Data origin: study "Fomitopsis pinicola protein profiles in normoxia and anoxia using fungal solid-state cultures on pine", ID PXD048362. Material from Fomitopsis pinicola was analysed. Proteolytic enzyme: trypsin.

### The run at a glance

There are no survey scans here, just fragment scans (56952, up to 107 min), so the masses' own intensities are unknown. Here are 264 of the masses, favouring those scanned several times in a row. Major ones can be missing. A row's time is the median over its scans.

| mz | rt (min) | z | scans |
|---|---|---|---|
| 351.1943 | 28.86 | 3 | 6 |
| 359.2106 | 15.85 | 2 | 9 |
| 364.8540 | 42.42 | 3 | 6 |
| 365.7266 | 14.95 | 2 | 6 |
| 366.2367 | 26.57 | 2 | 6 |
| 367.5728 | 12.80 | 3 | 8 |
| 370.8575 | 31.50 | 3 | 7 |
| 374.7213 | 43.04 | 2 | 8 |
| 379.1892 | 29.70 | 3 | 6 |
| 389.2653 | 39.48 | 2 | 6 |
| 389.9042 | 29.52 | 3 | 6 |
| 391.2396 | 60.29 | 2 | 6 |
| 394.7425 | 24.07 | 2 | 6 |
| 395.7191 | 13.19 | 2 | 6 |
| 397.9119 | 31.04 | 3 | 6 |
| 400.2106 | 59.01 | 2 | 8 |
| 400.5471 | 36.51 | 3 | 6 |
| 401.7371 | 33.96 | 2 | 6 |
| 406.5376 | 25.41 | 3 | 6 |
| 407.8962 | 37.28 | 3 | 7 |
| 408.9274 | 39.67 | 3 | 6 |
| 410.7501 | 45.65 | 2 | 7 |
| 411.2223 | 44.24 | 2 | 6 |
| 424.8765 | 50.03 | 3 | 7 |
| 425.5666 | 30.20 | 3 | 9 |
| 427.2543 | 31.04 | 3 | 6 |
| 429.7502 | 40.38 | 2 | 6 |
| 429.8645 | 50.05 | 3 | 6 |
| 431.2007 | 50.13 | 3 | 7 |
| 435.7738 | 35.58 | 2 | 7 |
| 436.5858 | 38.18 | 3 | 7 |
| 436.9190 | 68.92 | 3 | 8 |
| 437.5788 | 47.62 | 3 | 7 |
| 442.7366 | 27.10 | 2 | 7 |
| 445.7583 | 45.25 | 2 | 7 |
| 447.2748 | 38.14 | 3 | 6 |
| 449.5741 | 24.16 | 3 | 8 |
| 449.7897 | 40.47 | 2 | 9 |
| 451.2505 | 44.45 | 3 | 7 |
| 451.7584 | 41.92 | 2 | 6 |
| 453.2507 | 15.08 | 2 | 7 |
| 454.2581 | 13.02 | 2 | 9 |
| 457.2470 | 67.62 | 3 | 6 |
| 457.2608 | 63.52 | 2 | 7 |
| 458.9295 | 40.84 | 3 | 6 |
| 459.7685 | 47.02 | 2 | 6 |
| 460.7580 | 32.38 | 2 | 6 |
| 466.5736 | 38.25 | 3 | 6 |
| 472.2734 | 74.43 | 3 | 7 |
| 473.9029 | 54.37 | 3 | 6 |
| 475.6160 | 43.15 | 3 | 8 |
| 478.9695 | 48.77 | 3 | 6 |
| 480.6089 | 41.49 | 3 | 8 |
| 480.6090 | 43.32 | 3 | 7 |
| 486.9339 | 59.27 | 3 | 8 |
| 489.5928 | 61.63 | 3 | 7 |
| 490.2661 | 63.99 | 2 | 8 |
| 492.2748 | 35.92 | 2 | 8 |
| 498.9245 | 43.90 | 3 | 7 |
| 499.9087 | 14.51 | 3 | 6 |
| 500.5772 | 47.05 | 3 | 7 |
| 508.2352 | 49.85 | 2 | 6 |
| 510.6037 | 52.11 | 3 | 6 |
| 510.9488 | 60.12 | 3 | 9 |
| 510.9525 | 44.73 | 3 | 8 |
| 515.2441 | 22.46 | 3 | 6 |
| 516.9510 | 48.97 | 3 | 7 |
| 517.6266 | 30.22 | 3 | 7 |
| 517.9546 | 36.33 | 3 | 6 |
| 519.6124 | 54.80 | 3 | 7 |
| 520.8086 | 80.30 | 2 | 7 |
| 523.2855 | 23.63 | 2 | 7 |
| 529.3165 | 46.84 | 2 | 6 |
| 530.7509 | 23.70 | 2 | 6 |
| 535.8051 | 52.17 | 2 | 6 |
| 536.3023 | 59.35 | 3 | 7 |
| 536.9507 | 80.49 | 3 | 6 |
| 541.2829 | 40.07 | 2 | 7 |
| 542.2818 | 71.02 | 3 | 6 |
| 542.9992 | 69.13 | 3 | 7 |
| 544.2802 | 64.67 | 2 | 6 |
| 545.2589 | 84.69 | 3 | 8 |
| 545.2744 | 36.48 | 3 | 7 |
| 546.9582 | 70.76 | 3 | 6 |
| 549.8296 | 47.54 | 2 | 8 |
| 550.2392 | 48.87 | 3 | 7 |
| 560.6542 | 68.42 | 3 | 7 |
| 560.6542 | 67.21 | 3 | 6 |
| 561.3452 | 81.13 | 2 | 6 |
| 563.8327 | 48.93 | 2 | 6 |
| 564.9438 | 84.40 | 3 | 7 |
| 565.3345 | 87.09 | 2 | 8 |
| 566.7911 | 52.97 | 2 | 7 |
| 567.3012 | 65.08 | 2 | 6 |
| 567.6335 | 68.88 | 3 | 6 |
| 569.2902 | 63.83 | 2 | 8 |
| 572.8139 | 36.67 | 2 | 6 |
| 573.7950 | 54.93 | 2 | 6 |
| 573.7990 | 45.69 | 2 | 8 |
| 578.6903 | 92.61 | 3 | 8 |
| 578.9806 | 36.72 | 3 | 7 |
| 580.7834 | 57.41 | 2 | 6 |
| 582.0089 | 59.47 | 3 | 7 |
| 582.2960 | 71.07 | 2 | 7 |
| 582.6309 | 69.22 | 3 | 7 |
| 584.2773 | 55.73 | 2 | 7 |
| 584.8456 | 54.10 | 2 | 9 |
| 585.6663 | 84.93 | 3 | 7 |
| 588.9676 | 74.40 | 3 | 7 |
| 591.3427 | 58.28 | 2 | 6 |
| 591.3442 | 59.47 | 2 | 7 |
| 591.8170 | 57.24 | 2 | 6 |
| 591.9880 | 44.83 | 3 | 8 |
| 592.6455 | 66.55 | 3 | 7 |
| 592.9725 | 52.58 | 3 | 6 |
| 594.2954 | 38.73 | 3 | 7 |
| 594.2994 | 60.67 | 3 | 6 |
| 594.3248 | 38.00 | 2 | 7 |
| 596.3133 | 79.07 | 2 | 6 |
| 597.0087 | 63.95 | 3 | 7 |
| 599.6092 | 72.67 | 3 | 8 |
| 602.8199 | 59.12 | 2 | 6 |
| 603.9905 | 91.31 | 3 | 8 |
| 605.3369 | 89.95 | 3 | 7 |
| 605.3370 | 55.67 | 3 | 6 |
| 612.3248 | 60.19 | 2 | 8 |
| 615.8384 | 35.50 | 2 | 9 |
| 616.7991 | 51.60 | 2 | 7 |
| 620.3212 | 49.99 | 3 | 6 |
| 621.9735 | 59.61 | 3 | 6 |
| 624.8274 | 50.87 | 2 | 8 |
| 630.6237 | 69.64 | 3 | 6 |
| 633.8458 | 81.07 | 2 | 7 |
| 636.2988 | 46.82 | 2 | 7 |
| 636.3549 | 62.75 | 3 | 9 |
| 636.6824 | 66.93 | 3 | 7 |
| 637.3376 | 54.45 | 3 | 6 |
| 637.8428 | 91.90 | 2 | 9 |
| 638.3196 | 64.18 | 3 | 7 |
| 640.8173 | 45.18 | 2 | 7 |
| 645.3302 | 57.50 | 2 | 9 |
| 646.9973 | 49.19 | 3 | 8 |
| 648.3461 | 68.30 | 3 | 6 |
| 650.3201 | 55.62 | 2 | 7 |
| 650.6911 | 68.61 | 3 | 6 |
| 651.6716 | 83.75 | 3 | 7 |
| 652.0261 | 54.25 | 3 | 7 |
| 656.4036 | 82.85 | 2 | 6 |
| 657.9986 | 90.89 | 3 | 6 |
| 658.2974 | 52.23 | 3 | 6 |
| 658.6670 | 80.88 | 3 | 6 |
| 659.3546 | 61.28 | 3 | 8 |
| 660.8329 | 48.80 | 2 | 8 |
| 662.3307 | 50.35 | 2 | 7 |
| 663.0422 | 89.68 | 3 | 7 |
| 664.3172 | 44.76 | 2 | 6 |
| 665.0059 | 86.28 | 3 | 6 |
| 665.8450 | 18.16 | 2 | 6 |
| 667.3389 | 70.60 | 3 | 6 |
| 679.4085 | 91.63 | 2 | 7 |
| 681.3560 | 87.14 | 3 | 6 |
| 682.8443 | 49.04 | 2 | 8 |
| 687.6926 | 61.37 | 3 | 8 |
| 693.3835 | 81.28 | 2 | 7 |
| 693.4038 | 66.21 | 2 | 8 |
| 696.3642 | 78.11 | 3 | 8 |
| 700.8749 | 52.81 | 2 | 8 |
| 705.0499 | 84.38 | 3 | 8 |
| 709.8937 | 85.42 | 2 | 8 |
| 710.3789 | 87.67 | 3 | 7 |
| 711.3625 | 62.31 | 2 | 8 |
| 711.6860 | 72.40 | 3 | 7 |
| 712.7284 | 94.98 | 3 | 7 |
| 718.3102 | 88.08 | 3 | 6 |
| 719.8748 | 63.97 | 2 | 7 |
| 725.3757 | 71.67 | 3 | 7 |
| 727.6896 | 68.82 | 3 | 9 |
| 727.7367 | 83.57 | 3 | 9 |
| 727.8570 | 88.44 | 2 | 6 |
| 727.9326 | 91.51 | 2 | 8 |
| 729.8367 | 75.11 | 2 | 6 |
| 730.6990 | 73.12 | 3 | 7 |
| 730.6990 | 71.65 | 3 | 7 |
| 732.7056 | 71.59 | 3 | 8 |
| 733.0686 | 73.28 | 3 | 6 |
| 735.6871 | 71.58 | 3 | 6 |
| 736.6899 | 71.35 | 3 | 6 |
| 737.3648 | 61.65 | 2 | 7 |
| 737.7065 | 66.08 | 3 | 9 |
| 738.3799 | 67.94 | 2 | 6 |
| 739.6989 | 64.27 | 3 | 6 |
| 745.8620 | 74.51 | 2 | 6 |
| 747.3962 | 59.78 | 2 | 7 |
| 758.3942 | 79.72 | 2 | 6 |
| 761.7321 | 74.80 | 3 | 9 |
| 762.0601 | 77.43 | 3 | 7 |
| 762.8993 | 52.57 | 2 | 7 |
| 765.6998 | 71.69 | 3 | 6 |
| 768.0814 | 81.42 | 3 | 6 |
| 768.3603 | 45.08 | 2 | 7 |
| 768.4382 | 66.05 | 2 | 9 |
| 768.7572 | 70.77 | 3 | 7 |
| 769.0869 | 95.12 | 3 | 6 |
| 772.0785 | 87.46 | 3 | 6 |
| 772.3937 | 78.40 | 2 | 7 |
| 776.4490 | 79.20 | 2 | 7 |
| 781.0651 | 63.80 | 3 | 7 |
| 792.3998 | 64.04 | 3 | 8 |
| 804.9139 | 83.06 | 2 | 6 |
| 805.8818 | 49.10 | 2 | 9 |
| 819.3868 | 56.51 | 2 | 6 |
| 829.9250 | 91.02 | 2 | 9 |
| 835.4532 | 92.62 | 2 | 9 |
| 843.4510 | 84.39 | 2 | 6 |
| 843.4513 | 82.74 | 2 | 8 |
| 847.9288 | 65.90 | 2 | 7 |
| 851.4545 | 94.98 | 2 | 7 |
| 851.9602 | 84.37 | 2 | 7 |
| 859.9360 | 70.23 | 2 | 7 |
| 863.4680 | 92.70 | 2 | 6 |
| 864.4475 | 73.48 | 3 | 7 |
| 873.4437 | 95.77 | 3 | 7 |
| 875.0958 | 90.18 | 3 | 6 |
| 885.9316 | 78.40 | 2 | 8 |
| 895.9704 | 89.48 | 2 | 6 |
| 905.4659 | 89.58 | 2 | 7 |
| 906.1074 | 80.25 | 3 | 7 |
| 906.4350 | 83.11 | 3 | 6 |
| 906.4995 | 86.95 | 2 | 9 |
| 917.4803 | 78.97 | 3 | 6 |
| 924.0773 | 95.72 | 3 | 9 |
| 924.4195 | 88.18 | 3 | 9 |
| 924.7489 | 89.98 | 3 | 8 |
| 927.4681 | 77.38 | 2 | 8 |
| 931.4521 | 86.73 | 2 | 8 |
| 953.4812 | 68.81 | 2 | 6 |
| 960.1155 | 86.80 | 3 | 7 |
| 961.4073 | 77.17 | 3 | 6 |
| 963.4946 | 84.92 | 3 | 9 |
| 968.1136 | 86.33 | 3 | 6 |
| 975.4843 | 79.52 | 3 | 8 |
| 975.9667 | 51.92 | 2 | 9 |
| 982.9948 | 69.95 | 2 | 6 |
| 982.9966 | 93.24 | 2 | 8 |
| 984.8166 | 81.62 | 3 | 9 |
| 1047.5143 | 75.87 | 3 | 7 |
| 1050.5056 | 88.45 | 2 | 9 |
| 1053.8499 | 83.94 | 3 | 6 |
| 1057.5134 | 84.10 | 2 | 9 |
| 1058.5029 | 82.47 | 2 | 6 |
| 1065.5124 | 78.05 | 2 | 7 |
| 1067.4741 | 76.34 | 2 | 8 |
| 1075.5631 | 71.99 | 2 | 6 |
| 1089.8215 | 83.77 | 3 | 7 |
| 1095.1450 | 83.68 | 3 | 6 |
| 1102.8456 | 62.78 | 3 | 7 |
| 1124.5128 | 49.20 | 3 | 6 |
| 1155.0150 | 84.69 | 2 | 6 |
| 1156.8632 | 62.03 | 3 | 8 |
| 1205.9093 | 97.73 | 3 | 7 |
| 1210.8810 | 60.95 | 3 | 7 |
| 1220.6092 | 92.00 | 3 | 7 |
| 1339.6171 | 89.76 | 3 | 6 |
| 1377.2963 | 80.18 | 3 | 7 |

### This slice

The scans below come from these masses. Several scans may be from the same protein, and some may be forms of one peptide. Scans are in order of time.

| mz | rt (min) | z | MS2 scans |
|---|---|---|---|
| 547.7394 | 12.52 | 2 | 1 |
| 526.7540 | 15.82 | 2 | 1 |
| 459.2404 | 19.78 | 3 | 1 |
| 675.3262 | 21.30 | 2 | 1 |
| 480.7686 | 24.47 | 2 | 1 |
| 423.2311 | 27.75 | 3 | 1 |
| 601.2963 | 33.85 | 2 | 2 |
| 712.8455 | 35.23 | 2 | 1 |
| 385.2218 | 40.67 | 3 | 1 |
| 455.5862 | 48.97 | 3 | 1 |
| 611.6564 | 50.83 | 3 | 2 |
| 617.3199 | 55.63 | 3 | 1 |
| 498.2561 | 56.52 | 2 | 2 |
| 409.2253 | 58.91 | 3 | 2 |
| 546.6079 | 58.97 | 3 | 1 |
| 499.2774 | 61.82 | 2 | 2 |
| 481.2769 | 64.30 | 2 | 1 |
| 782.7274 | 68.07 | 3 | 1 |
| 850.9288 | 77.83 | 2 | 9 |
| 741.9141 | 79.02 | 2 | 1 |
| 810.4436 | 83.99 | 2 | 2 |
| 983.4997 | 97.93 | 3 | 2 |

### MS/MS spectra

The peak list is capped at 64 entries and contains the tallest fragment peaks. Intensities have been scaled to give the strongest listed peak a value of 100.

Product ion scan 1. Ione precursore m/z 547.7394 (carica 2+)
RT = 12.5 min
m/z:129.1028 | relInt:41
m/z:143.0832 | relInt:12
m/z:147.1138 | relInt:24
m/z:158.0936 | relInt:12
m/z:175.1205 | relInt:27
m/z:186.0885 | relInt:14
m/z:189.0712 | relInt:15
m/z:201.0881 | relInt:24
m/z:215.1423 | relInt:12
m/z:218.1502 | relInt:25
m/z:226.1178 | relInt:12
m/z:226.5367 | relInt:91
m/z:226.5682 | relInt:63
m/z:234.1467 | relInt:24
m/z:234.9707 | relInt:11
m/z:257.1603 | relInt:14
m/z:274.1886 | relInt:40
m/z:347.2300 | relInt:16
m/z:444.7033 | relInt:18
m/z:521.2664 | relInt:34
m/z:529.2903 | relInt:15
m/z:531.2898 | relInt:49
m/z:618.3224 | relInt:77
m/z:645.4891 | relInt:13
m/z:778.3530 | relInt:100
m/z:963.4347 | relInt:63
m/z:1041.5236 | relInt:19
Fragment matches: 175.1205 (y1 +R) | 274.1886 (y2 +V) | 531.2898 (y5 +GAE) | 618.3224 (y6 +S) | 778.3530 (y7 +C[Carbamidomethyl]) | 963.4347 (y9 +GQ) | 189.0712 (b2 +MG) | 158.0936 (y1-NH3) | 257.1603 (y2-NH3) | 444.7033 (y8-H2O^2+) | 186.0885 (internal-GQ) | 201.0881 (internal-AE)
Rank 1: MGQC[Carbamidomethyl]SGAEVR
Match confidence: 99%
From: 26S proteasome regulatory subunit 8 homolog (FOMPIDRAFT_160050, S8FEP9, Fomitopsis schrenkii)

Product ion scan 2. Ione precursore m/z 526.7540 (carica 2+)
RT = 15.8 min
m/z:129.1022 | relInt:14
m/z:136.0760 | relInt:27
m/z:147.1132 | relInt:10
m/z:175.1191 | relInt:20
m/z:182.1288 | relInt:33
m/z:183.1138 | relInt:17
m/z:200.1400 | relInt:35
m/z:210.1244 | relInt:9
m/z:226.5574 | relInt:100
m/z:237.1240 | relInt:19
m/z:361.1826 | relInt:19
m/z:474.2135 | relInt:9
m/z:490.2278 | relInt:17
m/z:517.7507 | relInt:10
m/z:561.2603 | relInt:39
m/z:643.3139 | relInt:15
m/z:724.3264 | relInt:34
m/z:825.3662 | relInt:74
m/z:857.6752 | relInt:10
Fragment matches: 175.1191 (y1 +R) | 361.1826 (y3 +GE) | 490.2278 (y4 +E) | 561.2603 (y5 +A) | 724.3264 (y6 +Y) | 825.3662 (y7 +T) | 210.1244 (b2-H2O) | 200.1400 (a2) | 517.7507 (p-H2O^2+) | 136.0760 (immonium Y)
Rank 1: QVTYAEGER
Match confidence: 99%
From: Ras-domain-containing protein (FOMPIDRAFT_1025420, S8DUR2, Fomitopsis schrenkii)

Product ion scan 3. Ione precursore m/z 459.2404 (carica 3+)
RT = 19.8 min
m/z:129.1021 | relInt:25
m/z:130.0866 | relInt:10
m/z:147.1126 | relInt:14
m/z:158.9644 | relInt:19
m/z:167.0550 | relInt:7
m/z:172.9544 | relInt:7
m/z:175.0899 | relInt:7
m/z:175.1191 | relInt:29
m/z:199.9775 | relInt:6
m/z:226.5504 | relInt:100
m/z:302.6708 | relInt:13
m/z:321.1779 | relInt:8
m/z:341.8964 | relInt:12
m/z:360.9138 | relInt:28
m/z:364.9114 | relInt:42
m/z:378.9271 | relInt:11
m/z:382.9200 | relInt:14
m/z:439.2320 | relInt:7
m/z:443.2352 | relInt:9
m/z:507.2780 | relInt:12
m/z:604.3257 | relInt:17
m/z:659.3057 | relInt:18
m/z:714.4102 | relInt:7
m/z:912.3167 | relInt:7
Fragment matches: 147.1126 (y1 +K) | 321.1779 (y3 +SS) | 507.2780 (y5 +SV) | 604.3257 (y6 +P) | 302.6708 (y6^2+) | 659.3057 (b7) | 129.1021 (y1-H2O) | 130.0866 (y1-NH3)
Rank 1: GSDKAEALPSVSSK
Match confidence: 90%
From: Chitin synthase (FOMPIDRAFT_160195, S8FQT8, Fomitopsis schrenkii)

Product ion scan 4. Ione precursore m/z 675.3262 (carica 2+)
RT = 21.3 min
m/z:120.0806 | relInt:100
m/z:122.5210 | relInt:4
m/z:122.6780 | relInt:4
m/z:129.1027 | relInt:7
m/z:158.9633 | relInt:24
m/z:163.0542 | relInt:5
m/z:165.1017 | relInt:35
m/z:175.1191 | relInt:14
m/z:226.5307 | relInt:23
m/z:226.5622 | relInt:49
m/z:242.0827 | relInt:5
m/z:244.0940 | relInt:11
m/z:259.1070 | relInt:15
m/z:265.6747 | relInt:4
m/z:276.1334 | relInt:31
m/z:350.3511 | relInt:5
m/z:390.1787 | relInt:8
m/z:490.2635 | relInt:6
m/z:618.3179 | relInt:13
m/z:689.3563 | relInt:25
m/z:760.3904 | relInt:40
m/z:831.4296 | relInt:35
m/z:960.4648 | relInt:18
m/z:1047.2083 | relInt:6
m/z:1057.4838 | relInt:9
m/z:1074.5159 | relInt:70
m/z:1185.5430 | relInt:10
Fragment matches: 175.1191 (y1 +R) | 490.2635 (y4 +SVE) | 618.3179 (y5 +Q) | 689.3563 (y6 +A) | 760.3904 (y7 +A) | 831.4296 (y8 +A) | 960.4648 (y9 +E) | 1074.5159 (y10 +N) | 276.1334 (b2 +FQ) | 390.1787 (b3 +N) | 1057.4838 (y10-NH3) | 1185.5430 (y11-NH3) | 259.1070 (b2-NH3) | 244.0940 (internal-NE) | 120.0806 (immonium F)
Rank 1: FQNEAAAQSVER
Match confidence: 99%
From: TPR-like protein (DAEQUDRAFT_432604, A0A165NGL0, Daedalea quercina)

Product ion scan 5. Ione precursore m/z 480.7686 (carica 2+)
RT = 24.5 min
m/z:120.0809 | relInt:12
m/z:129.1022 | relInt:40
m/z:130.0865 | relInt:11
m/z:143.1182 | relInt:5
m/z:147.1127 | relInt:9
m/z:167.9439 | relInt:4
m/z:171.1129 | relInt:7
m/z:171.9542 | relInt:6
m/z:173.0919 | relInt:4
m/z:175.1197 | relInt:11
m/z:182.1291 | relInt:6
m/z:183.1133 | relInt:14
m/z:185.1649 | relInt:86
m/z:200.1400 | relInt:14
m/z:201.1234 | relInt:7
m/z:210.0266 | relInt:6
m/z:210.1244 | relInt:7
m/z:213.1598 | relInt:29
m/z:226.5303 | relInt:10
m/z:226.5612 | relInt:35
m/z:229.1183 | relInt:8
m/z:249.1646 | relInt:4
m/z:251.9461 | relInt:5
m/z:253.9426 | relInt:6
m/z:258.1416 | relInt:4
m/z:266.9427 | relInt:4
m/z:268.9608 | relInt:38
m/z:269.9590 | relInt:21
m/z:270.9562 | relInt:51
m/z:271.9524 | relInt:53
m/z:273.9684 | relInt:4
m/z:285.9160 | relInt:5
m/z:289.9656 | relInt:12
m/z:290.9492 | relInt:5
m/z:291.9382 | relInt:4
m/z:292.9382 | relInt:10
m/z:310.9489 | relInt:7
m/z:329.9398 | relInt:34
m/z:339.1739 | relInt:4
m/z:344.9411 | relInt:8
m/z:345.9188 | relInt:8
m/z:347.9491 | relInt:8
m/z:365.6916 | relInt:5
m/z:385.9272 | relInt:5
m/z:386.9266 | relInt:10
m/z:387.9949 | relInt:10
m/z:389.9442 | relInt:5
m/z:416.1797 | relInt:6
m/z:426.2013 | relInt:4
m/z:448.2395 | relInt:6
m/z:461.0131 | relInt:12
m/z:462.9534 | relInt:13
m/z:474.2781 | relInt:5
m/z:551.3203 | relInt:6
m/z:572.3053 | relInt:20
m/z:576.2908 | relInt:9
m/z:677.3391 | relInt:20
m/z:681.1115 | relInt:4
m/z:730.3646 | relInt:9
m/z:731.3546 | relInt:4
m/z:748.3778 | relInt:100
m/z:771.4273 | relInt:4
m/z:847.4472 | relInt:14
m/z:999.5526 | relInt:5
Fragment matches: 175.1197 (y1 +R) | 448.2395 (y3 +C[Carbamidomethyl]L) | 576.2908 (y4 +Q) | 677.3391 (y5 +T) | 339.1739 (y5^2+) | 748.3778 (y6 +A) | 847.4472 (y7 +V) | 213.1598 (b2 +LV) | 730.3646 (y6-H2O) | 731.3546 (y6-NH3) | 365.6916 (y6-H2O^2+) | 185.1649 (a2)
Rank 1: LVATQC[Carbamidomethyl]LR
Match confidence: 99%
From: Piwi domain-containing protein (FOMPIDRAFT_1111804, S8EIZ4, Fomitopsis schrenkii)

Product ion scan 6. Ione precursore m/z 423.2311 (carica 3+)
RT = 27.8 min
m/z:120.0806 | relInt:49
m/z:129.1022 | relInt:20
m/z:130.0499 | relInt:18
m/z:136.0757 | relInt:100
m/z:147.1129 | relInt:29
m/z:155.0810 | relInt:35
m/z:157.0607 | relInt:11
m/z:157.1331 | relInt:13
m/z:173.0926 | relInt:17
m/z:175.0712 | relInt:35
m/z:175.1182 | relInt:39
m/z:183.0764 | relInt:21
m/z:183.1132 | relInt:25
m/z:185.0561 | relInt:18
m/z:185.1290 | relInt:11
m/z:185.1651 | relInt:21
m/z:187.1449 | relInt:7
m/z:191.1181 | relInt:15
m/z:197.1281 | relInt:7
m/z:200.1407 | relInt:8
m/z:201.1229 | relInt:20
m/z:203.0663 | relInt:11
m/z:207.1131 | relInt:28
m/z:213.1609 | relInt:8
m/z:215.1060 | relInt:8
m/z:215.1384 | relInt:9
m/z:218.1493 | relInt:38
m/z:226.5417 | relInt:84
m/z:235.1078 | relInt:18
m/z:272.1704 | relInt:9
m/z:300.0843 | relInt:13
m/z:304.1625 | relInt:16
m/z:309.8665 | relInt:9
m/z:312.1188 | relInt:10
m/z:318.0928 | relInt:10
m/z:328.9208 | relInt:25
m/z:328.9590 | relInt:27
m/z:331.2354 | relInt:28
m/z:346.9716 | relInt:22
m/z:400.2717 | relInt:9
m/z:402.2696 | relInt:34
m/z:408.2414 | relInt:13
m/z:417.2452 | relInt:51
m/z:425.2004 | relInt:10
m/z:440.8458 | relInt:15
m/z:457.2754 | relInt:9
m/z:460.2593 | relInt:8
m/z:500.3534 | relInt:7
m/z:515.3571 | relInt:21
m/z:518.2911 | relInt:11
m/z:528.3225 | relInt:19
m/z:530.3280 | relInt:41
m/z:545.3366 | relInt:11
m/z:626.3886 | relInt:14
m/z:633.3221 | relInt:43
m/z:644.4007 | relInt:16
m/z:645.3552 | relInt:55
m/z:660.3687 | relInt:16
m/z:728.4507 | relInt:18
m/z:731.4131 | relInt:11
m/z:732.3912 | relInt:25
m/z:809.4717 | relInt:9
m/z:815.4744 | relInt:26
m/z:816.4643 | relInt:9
Fragment matches: 175.1182 (y1 +R) | 272.1704 (y2 +P) | 400.2717 (y3 +K) | 528.3225 (y4 +Q) | 728.4507 (y6 +SI) | 815.4744 (y7 +S) | 408.2414 (y7^2+) | 235.1078 (b2 +YA) | 207.1131 (a2) | 457.2754 (internal-SIQK) | 120.0806 (immonium F) | 136.0757 (immonium Y)
Rank 1: YAAFSSIQKPR
Match confidence: 99%
From: Piwi domain-containing protein (FOMPIDRAFT_1111804, S8EIZ4, Fomitopsis schrenkii)
Probably mixed in: DSDILER/2 at m/z 424.21, with 203.0663 (b2) | 304.1625 (y2) | 318.0928 (b3) | 417.2452 (y3) | 530.3280 (y4) | 645.3552 (y5) | 732.3912 (y6)

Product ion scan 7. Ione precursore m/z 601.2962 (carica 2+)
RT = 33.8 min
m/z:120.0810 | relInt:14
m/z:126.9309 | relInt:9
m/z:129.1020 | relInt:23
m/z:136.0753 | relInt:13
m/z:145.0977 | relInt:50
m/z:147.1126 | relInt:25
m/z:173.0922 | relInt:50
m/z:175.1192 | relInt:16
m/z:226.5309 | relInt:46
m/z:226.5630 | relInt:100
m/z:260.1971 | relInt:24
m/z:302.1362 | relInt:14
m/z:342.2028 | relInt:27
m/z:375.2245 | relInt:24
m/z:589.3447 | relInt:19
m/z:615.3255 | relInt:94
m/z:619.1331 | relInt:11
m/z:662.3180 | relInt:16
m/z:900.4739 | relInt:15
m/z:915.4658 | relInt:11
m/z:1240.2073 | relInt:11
Fragment matches: 147.1126 (y1 +K) | 615.3255 (y5) | 173.0922 (b2 +TA) | 302.1362 (b3 +E) | 129.1020 (y1-H2O) | 145.0977 (a2)
Rank 1: TAEEGVPGWQK
Match confidence: 90%
From: Chitin synthase (FOMPIDRAFT_160195, S8FQT8, Fomitopsis schrenkii)

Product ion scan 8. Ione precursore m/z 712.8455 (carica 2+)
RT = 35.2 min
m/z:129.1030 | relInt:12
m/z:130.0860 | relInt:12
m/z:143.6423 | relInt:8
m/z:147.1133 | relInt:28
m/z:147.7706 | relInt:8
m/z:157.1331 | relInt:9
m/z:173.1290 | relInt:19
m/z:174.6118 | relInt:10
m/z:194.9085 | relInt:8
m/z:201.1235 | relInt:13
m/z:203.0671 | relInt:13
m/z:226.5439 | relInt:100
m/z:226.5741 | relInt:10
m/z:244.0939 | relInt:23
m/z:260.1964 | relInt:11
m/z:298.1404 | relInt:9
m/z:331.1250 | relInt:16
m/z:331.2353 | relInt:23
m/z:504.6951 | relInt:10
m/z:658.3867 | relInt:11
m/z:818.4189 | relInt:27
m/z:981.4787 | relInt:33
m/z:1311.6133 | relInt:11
Fragment matches: 147.1133 (y1 +K) | 260.1964 (y2 +L) | 331.2353 (y3 +A) | 658.3867 (y6 +NNV) | 818.4189 (y7 +C[Carbamidomethyl]) | 981.4787 (y8 +Y) | 1311.6133 (y11 +SDQ) | 201.1235 (b2 +LS) | 129.1030 (y1-H2O) | 130.0860 (y1-NH3) | 298.1404 (b3-H2O) | 173.1290 (a2) | 203.0671 (internal-SD) | 244.0939 (internal-DQ) | 331.1250 (internal-SDQ)
Rank 1: LSDQYC[Carbamidomethyl]NNVALK
Match confidence: 99%
From: Piwi domain-containing protein (FOMPIDRAFT_1111804, S8EIZ4, Fomitopsis schrenkii)

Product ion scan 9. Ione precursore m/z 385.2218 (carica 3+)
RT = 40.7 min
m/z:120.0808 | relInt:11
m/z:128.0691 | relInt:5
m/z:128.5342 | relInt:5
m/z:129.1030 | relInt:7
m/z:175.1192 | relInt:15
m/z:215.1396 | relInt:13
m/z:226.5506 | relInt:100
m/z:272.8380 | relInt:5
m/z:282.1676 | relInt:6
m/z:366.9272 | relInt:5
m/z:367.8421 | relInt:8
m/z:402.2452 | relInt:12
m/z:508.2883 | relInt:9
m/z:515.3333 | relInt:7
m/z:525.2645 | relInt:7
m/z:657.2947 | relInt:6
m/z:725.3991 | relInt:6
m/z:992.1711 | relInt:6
Fragment matches: 175.1192 (y1 +R) | 402.2452 (y3 +NI) | 515.3333 (y4 +L) | 215.1396 (b2 +TL) | 508.2883 (b5 +HGV)
Rank 1: TLHGVMLNIR
Match confidence: 99%
From: Chitin synthase (FOMPIDRAFT_160195, S8FQT8, Fomitopsis schrenkii)

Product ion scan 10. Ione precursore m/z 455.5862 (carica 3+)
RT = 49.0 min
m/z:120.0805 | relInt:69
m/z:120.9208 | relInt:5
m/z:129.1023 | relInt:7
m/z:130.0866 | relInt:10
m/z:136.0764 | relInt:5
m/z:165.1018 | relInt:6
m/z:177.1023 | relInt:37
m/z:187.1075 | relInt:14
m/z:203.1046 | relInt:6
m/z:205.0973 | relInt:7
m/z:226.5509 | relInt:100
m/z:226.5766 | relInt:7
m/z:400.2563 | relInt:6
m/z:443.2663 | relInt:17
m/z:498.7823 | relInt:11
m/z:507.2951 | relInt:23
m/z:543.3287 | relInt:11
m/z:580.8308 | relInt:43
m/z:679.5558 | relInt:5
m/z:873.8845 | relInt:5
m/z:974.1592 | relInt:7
Fragment matches: 543.3287 (y5) | 443.2663 (y8^2+ +SVR) | 507.2951 (y9^2+ +Q) | 580.8308 (y10^2+ +F) | 205.0973 (b2 +GF) | 498.7823 (y9-NH3^2+) | 177.1023 (a2) | 187.1075 (internal-SV) | 120.0805 (immonium F)
Rank 1: GFFQSVRPTIGR
Match confidence: 90%
From: Piwi domain-containing protein (FOMPIDRAFT_1111804, S8EIZ4, Fomitopsis schrenkii)

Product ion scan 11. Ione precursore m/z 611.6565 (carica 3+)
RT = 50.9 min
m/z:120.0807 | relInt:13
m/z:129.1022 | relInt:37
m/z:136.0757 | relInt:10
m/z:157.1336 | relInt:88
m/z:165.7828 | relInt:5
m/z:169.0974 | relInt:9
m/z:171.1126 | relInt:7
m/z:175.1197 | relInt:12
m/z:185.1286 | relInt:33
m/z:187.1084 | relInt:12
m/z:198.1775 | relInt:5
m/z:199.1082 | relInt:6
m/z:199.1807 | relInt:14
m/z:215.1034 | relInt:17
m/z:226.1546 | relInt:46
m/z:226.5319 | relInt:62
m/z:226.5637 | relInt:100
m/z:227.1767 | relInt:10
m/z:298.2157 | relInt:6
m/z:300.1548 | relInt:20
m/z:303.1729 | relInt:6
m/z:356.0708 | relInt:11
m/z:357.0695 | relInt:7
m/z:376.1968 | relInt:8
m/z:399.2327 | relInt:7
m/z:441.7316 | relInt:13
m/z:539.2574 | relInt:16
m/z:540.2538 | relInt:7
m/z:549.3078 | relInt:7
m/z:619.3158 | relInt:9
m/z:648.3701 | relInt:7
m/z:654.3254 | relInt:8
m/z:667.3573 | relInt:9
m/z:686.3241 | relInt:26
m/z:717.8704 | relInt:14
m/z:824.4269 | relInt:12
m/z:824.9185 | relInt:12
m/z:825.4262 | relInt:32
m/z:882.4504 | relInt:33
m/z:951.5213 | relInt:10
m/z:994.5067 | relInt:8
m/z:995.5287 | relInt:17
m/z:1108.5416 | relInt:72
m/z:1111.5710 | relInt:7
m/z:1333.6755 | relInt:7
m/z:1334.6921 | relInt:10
Fragment matches: 175.1197 (y1 +R) | 376.1968 (y3 +SN) | 539.2574 (y4 +Y) | 686.3241 (y5 +F) | 882.4504 (y7 +PV) | 441.7316 (y7^2+) | 1108.5416 (y9 +PE) | 1333.6755 (y11 +PK) | 667.3573 (y11^2+) | 717.8704 (y12^2+ +T) | 824.9185 (y14^2+ +DV) | 185.1286 (b2 +AI) | 300.1548 (b3 +D) | 951.5213 (b9) | 157.1336 (a2) | 171.1126 (internal-TP-CO) | 187.1084 (internal-DV-CO) | 199.1082 (internal-TP) | 215.1034 (internal-DV) | 226.1546 (internal-PK) | 648.3701 (internal-PKPEPV) | 120.0807 (immonium F) | 136.0757 (immonium Y)
Rank 1: AIDVTPKPEPVFYSNR
Match confidence: 99%
From: TPR-like protein (DAEQUDRAFT_432604, A0A165NGL0, Daedalea quercina)

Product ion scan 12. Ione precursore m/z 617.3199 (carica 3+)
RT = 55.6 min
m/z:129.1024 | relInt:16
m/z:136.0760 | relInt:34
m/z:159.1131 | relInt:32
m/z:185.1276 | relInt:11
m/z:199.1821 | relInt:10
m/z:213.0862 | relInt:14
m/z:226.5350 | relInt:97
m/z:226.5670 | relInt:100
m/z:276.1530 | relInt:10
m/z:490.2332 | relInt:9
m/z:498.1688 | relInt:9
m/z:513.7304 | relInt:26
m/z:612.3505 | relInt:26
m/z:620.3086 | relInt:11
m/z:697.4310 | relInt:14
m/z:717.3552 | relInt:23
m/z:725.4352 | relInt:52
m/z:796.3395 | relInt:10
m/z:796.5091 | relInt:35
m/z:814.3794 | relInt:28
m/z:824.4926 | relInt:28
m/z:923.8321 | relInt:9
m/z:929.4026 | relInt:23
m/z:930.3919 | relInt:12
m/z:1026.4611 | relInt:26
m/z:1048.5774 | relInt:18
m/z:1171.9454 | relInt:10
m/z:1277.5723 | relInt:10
Fragment matches: 276.1530 (y2 +EK) | 814.3794 (y8) | 929.4026 (y9 +D) | 1026.4611 (y10 +P) | 513.7304 (y10^2+) | 612.3505 (b6) | 725.4352 (b7 +L) | 824.4926 (b8 +V) | 129.1024 (y1-H2O) | 796.5091 (a8) | 136.0760 (immonium Y)
Rank 1: TRPISGLVPDGGGYGFEK
Match confidence: 90%
From: Piwi domain-containing protein (FOMPIDRAFT_1111804, S8EIZ4, Fomitopsis schrenkii)

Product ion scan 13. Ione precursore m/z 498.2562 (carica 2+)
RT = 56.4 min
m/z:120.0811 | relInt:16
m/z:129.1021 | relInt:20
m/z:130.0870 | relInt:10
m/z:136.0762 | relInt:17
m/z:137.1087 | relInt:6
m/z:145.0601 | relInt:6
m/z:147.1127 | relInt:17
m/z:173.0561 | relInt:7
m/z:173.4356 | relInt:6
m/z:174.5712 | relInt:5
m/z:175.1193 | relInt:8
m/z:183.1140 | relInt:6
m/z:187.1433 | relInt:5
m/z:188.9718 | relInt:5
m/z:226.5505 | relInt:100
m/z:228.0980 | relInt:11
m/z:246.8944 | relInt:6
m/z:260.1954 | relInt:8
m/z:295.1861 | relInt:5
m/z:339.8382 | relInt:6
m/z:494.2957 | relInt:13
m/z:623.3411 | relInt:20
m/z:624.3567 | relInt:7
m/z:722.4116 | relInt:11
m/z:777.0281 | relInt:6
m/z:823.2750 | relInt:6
Fragment matches: 147.1127 (y1 +K) | 260.1954 (y2 +L) | 494.2957 (y4 +SF) | 623.3411 (y5 +E) | 722.4116 (y6 +V) | 173.0561 (b2 +DG) | 129.1021 (y1-H2O) | 130.0870 (y1-NH3) | 145.0601 (a2) | 120.0811 (immonium F)
Rank 1: DGTVESFLK
Match confidence: 99%
From: Piwi domain-containing protein (FOMPIDRAFT_1111804, S8EIZ4, Fomitopsis schrenkii)

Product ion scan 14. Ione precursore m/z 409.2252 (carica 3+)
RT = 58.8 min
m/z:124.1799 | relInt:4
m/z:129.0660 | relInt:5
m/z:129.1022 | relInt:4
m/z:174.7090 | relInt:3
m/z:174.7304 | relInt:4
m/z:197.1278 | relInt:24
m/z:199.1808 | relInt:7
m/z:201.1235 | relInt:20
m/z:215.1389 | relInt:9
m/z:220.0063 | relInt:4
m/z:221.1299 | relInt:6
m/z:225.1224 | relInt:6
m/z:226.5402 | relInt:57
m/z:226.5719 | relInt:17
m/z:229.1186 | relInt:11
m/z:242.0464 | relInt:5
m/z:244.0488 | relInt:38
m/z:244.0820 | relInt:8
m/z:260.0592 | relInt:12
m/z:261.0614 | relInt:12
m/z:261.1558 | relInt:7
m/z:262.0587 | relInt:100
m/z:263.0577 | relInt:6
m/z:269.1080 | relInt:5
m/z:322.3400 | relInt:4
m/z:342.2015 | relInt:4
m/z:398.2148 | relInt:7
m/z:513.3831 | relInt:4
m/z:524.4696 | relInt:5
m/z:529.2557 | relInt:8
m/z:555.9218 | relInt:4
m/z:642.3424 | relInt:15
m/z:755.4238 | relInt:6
Fragment matches: 261.1558 (y2 +NK) | 398.2148 (y3 +H) | 529.2557 (y4 +M) | 642.3424 (y5 +L) | 755.4238 (y6 +L) | 129.1022 (y1-H2O) | 225.1224 (b2-H2O) | 215.1389 (a2)
Rank 1: ELDLLLMHNK
Match confidence: 90%
From: 60S ribosomal protein L32 (FOMPIDRAFT_1021958, S8ELU6, Fomitopsis schrenkii)

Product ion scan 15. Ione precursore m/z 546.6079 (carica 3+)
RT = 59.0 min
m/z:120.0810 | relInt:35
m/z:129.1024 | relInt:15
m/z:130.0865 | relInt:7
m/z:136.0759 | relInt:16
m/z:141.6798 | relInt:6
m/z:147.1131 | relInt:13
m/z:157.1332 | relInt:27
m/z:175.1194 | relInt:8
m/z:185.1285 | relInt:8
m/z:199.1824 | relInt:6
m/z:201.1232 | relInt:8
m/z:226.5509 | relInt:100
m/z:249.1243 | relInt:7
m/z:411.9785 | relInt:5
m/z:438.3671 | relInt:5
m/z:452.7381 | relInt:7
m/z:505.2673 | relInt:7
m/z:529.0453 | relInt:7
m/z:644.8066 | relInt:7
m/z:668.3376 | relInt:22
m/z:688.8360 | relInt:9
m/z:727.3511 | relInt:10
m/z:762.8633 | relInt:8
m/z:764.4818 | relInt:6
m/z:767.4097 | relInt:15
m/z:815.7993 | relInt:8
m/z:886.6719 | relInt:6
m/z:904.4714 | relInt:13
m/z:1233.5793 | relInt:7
Fragment matches: 175.1194 (y1 +R) | 505.2673 (y5) | 668.3376 (y6 +Y) | 767.4097 (y7 +V) | 904.4714 (y8 +H) | 452.7381 (y8^2+) | 727.3511 (y12^2+) | 762.8633 (y13^2+ +A) | 185.1285 (b2 +LA) | 644.8066 (y11-H2O^2+) | 157.1332 (a2) | 120.0810 (immonium F) | 136.0759 (immonium Y)
Rank 1: LAFELC[Carbamidomethyl]HVYASATR
Match confidence: 99%
From: Piwi domain-containing protein (FOMPIDRAFT_1111804, S8EIZ4, Fomitopsis schrenkii)

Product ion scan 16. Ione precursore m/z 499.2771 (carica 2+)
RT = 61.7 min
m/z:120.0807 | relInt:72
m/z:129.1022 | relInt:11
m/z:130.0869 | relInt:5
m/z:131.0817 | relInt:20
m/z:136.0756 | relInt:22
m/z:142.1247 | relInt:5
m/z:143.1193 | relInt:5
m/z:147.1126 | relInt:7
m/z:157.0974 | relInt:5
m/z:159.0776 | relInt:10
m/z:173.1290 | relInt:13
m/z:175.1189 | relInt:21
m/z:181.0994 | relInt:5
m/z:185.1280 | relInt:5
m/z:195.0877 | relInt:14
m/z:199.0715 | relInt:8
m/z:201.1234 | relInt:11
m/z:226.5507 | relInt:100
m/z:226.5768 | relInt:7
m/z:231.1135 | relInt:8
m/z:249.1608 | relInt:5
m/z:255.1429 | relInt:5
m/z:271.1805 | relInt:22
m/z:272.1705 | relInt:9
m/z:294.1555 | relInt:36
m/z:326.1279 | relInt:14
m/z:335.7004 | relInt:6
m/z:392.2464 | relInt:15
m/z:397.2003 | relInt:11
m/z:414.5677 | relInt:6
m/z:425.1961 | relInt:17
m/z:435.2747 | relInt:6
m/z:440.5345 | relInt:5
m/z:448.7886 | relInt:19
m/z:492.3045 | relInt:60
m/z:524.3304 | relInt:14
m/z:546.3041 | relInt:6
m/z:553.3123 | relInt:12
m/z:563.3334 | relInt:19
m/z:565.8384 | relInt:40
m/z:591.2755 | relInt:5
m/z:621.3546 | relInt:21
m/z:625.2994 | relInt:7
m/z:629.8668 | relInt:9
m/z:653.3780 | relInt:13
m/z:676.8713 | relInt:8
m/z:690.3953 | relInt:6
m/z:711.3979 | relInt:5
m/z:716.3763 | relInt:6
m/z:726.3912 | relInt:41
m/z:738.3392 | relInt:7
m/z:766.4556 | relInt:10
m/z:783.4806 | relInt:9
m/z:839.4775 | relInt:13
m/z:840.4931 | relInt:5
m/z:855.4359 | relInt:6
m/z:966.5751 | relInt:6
Fragment matches: 175.1189 (y1 +R) | 435.2747 (y3 +FL) | 563.3334 (y4 +Q) | 726.3912 (y5 +Y) | 839.4775 (y6 +I) | 159.0776 (b2 +SA) | 271.1805 (y2-NH3) | 546.3041 (y4-NH3) | 131.0817 (a2) | 120.0807 (immonium F) | 136.0756 (immonium Y)
Rank 1: SAIYQFLR
Match confidence: 98%
From: Piwi domain-containing protein (FOMPIDRAFT_1111804, S8EIZ4, Fomitopsis schrenkii)

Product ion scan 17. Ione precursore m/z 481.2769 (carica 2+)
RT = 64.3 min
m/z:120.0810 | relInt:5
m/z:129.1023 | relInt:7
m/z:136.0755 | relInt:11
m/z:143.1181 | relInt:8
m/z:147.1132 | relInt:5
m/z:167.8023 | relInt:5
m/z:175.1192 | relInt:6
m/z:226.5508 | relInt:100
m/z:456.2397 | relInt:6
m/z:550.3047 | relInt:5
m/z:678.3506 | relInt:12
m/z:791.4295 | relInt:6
Fragment matches: 175.1192 (y1 +R) | 550.3047 (y4 +EFV) | 678.3506 (y5 +Q) | 791.4295 (y6 +I) | 143.1181 (a2) | 120.0810 (immonium F)
Rank 1: GLIQEFVR
Match confidence: 99%
From: ATP-dependent RNA helicase DRS1 (FOMPIDRAFT_135196, S8FSW3, Fomitopsis schrenkii)

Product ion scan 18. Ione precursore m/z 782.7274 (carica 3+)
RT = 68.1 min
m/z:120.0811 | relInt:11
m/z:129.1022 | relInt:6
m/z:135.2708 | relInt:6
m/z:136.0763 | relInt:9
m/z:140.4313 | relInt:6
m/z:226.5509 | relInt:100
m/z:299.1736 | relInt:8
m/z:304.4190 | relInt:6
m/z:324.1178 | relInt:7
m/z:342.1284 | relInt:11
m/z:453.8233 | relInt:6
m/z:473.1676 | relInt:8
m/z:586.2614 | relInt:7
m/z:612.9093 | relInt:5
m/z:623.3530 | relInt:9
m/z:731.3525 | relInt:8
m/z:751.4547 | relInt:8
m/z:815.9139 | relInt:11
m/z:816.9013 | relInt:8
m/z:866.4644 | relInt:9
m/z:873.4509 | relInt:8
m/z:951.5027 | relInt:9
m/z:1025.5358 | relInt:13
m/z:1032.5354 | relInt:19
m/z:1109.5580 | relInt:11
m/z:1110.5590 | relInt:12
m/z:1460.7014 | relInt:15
Fragment matches: 623.3530 (y5) | 751.4547 (y6 +K) | 866.4644 (y7 +D) | 1109.5580 (y9 +NE) | 1460.7014 (y12 +TSY) | 815.9139 (y14^2+ +AV) | 342.1284 (b3-NH3) | 473.1676 (b4-NH3) | 586.2614 (b5-NH3) | 136.0763 (immonium Y) | 1110.5590 (y9 isotope)
Rank 1: QTEMLIAVTSYNEDKTLYAR
Match confidence: 90%
From: Chitin synthase (FOMPIDRAFT_160195, S8FQT8, Fomitopsis schrenkii)

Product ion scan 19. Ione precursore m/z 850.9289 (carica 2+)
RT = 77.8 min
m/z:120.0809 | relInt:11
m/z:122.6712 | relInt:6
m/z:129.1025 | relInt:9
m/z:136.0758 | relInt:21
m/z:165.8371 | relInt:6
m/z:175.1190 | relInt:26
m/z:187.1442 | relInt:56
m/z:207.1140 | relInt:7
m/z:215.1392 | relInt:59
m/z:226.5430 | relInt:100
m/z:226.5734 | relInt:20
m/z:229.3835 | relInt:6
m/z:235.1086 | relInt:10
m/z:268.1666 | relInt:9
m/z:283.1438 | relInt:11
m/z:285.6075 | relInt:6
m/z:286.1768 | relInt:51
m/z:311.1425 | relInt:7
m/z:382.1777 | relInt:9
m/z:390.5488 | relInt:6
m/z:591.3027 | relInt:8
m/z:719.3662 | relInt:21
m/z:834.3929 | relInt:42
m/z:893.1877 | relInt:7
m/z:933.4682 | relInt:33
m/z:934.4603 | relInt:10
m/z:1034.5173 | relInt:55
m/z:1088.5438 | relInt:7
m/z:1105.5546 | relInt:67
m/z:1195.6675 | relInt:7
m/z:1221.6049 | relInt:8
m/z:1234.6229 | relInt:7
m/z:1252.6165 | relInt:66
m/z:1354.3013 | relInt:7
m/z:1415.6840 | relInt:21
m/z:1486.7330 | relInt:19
Fragment matches: no assignments
Rank 1: unknown

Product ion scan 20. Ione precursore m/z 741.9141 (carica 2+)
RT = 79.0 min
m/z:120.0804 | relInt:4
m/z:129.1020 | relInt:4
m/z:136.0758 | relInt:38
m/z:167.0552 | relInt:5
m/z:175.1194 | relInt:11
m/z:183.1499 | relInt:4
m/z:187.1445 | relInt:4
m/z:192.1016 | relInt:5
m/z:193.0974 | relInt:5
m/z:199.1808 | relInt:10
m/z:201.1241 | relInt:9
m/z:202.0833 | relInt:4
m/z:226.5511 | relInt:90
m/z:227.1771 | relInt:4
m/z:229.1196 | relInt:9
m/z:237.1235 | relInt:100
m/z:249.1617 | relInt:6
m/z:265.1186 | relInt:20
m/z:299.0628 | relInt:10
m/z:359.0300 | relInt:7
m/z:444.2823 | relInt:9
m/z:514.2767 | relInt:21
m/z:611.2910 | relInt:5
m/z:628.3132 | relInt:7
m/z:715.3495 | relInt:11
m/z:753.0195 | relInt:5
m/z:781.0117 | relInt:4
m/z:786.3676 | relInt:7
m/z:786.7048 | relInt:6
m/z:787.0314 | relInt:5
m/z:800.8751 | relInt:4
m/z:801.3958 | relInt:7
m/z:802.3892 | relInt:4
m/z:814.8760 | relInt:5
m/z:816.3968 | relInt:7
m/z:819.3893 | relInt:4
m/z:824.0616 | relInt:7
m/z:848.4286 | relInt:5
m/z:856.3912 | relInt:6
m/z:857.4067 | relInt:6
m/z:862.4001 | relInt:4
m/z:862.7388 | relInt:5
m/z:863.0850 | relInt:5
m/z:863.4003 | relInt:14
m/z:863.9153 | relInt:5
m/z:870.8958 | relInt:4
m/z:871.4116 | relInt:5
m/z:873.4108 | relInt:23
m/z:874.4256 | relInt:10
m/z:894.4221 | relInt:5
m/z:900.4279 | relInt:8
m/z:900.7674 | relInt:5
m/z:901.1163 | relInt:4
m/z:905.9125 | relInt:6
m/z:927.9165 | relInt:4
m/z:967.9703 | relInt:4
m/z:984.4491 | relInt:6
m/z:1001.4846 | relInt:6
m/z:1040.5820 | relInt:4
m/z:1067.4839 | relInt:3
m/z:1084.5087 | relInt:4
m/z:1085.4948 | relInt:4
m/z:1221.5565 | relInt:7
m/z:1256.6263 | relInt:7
Fragment matches: 444.2823 (y4) | 1040.5820 (y9) | 227.1771 (b2 +IL) | 129.1020 (y1-H2O) | 199.1808 (a2)
Rank 1: ILDTPELWAPVTK
Match confidence: 90%
From: Ras-domain-containing protein (FOMPIDRAFT_1025420, S8DUR2, Fomitopsis schrenkii)

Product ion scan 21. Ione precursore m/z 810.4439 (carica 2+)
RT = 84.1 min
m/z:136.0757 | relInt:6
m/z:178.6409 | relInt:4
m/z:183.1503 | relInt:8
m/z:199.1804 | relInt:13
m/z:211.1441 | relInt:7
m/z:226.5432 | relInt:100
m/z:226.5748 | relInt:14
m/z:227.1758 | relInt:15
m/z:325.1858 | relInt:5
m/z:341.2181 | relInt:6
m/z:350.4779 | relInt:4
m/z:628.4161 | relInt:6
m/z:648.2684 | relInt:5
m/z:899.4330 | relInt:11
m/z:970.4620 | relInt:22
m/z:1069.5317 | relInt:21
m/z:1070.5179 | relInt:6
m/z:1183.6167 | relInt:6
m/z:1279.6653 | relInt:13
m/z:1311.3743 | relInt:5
Fragment matches: 899.4330 (y7) | 970.4620 (y8 +A) | 1069.5317 (y9 +V) | 1279.6653 (y11 +PL) | 227.1758 (b2 +LI) | 341.2181 (b3 +N) | 199.1804 (a2) | 325.1858 (internal-INP) | 136.0757 (immonium Y)
Rank 1: LINPLVAAQNFEYK
Match confidence: 45%
Could also be: LLNPLVAAQNFEYK (prob. 45%)
From: Chitin synthase (FOMPIDRAFT_160195, S8FQT8, Fomitopsis schrenkii)

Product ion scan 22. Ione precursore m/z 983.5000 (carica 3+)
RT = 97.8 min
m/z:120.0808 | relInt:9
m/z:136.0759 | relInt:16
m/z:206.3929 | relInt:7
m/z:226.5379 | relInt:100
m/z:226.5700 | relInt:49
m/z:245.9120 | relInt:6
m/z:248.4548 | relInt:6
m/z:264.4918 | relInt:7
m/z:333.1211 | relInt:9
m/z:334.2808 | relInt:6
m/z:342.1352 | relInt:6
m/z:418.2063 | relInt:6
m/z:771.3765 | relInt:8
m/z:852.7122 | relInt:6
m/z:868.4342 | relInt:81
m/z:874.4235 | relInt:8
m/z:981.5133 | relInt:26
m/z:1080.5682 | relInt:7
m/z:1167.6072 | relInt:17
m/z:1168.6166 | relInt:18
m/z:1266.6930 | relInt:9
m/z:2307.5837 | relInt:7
Fragment matches: 771.3765 (y7) | 868.4342 (y8 +P) | 981.5133 (y9 +L) | 1080.5682 (y10 +V) | 1167.6072 (y11 +S) | 1266.6930 (y12 +V) | 333.1211 (b3 +MSN) | 120.0808 (immonium F) | 136.0759 (immonium Y) | 1168.6166 (y11 isotope)
Rank 1: MSNILDKPLESSFGYVSVLPGAFSAYR
Match confidence: 90%
From: Chitin synthase (FOMPIDRAFT_160195, S8FQT8, Fomitopsis schrenkii)

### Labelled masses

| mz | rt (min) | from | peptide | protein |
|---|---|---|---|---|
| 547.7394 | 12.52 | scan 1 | MGQC[Carbamidomethyl]SGAEVR | 26S proteasome regulatory subunit 8 homolog (S8FEP9) |
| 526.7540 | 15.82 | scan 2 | QVTYAEGER | Ras-domain-containing protein (S8DUR2) |
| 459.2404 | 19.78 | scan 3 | GSDKAEALPSVSSK | Chitin synthase (S8FQT8) |
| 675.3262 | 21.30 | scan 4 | FQNEAAAQSVER | TPR-like protein (A0A165NGL0) |
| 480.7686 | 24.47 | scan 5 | LVATQC[Carbamidomethyl]LR | Piwi domain-containing protein (S8EIZ4) |
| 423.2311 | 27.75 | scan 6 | YAAFSSIQKPR | Piwi domain-containing protein (S8EIZ4) |
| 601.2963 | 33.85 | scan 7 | TAEEGVPGWQK | Chitin synthase (S8FQT8) |
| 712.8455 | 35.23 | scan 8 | LSDQYC[Carbamidomethyl]NNVALK | Piwi domain-containing protein (S8EIZ4) |
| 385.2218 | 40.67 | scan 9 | TLHGVMLNIR | Chitin synthase (S8FQT8) |
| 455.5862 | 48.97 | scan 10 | GFFQSVRPTIGR | Piwi domain-containing protein (S8EIZ4) |
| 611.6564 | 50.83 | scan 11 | AIDVTPKPEPVFYSNR | TPR-like protein (A0A165NGL0) |
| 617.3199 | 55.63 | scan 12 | TRPISGLVPDGGGYGFEK | Piwi domain-containing protein (S8EIZ4) |
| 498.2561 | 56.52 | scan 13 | DGTVESFLK | Piwi domain-containing protein (S8EIZ4) |
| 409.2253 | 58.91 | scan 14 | ELDLLLMHNK | 60S ribosomal protein L32 (S8ELU6) |
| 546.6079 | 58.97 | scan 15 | LAFELC[Carbamidomethyl]HVYASATR | Piwi domain-containing protein (S8EIZ4) |
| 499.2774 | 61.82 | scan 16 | SAIYQFLR | Piwi domain-containing protein (S8EIZ4) |
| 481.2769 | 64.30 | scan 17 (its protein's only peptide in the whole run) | GLIQEFVR | ATP-dependent RNA helicase DRS1 (S8FSW3) (rests on one peptide) |
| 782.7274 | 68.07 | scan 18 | QTEMLIAVTSYNEDKTLYAR | Chitin synthase (S8FQT8) |
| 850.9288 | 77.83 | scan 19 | unassigned | - |
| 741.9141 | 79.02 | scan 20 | ILDTPELWAPVTK | Ras-domain-containing protein (S8DUR2) |
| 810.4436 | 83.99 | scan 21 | LINPLVAAQNFEYK (I or L uncertain) | Chitin synthase (S8FQT8) |
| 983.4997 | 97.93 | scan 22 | MSNILDKPLESSFGYVSVLPGAFSAYR | Chitin synthase (S8FQT8) |

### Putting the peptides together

- Scans 2 and 20: 2 peptides of Ras-domain-containing protein (FOMPIDRAFT_1025420, S8DUR2, Fomitopsis schrenkii). These scans cover residues 137-145 and 176-188 of its 223 residues.
- Scans 3, 7, 9, 18, 21 and 22: 6 peptides of Chitin synthase (FOMPIDRAFT_160195, S8FQT8, Fomitopsis schrenkii). These scans cover residues 188-217, 231-241, 392-432 and 741-754 of its 886 residues.
- Scans 4 and 11: 2 peptides of TPR-like protein (DAEQUDRAFT_432604, A0A165NGL0, Daedalea quercina). These scans cover residues 143-158 and 220-231 of its 257 residues.
- Scans 5, 6, 8, 10, 12, 13, 15 and 16: 8 peptides of Piwi domain-containing protein (FOMPIDRAFT_1111804, S8EIZ4, Fomitopsis schrenkii). These scans cover residues 58-69, 133-150, 313-321, 379-386, 393-404, 465-475, 488-495 and 639-652 of its 718 residues.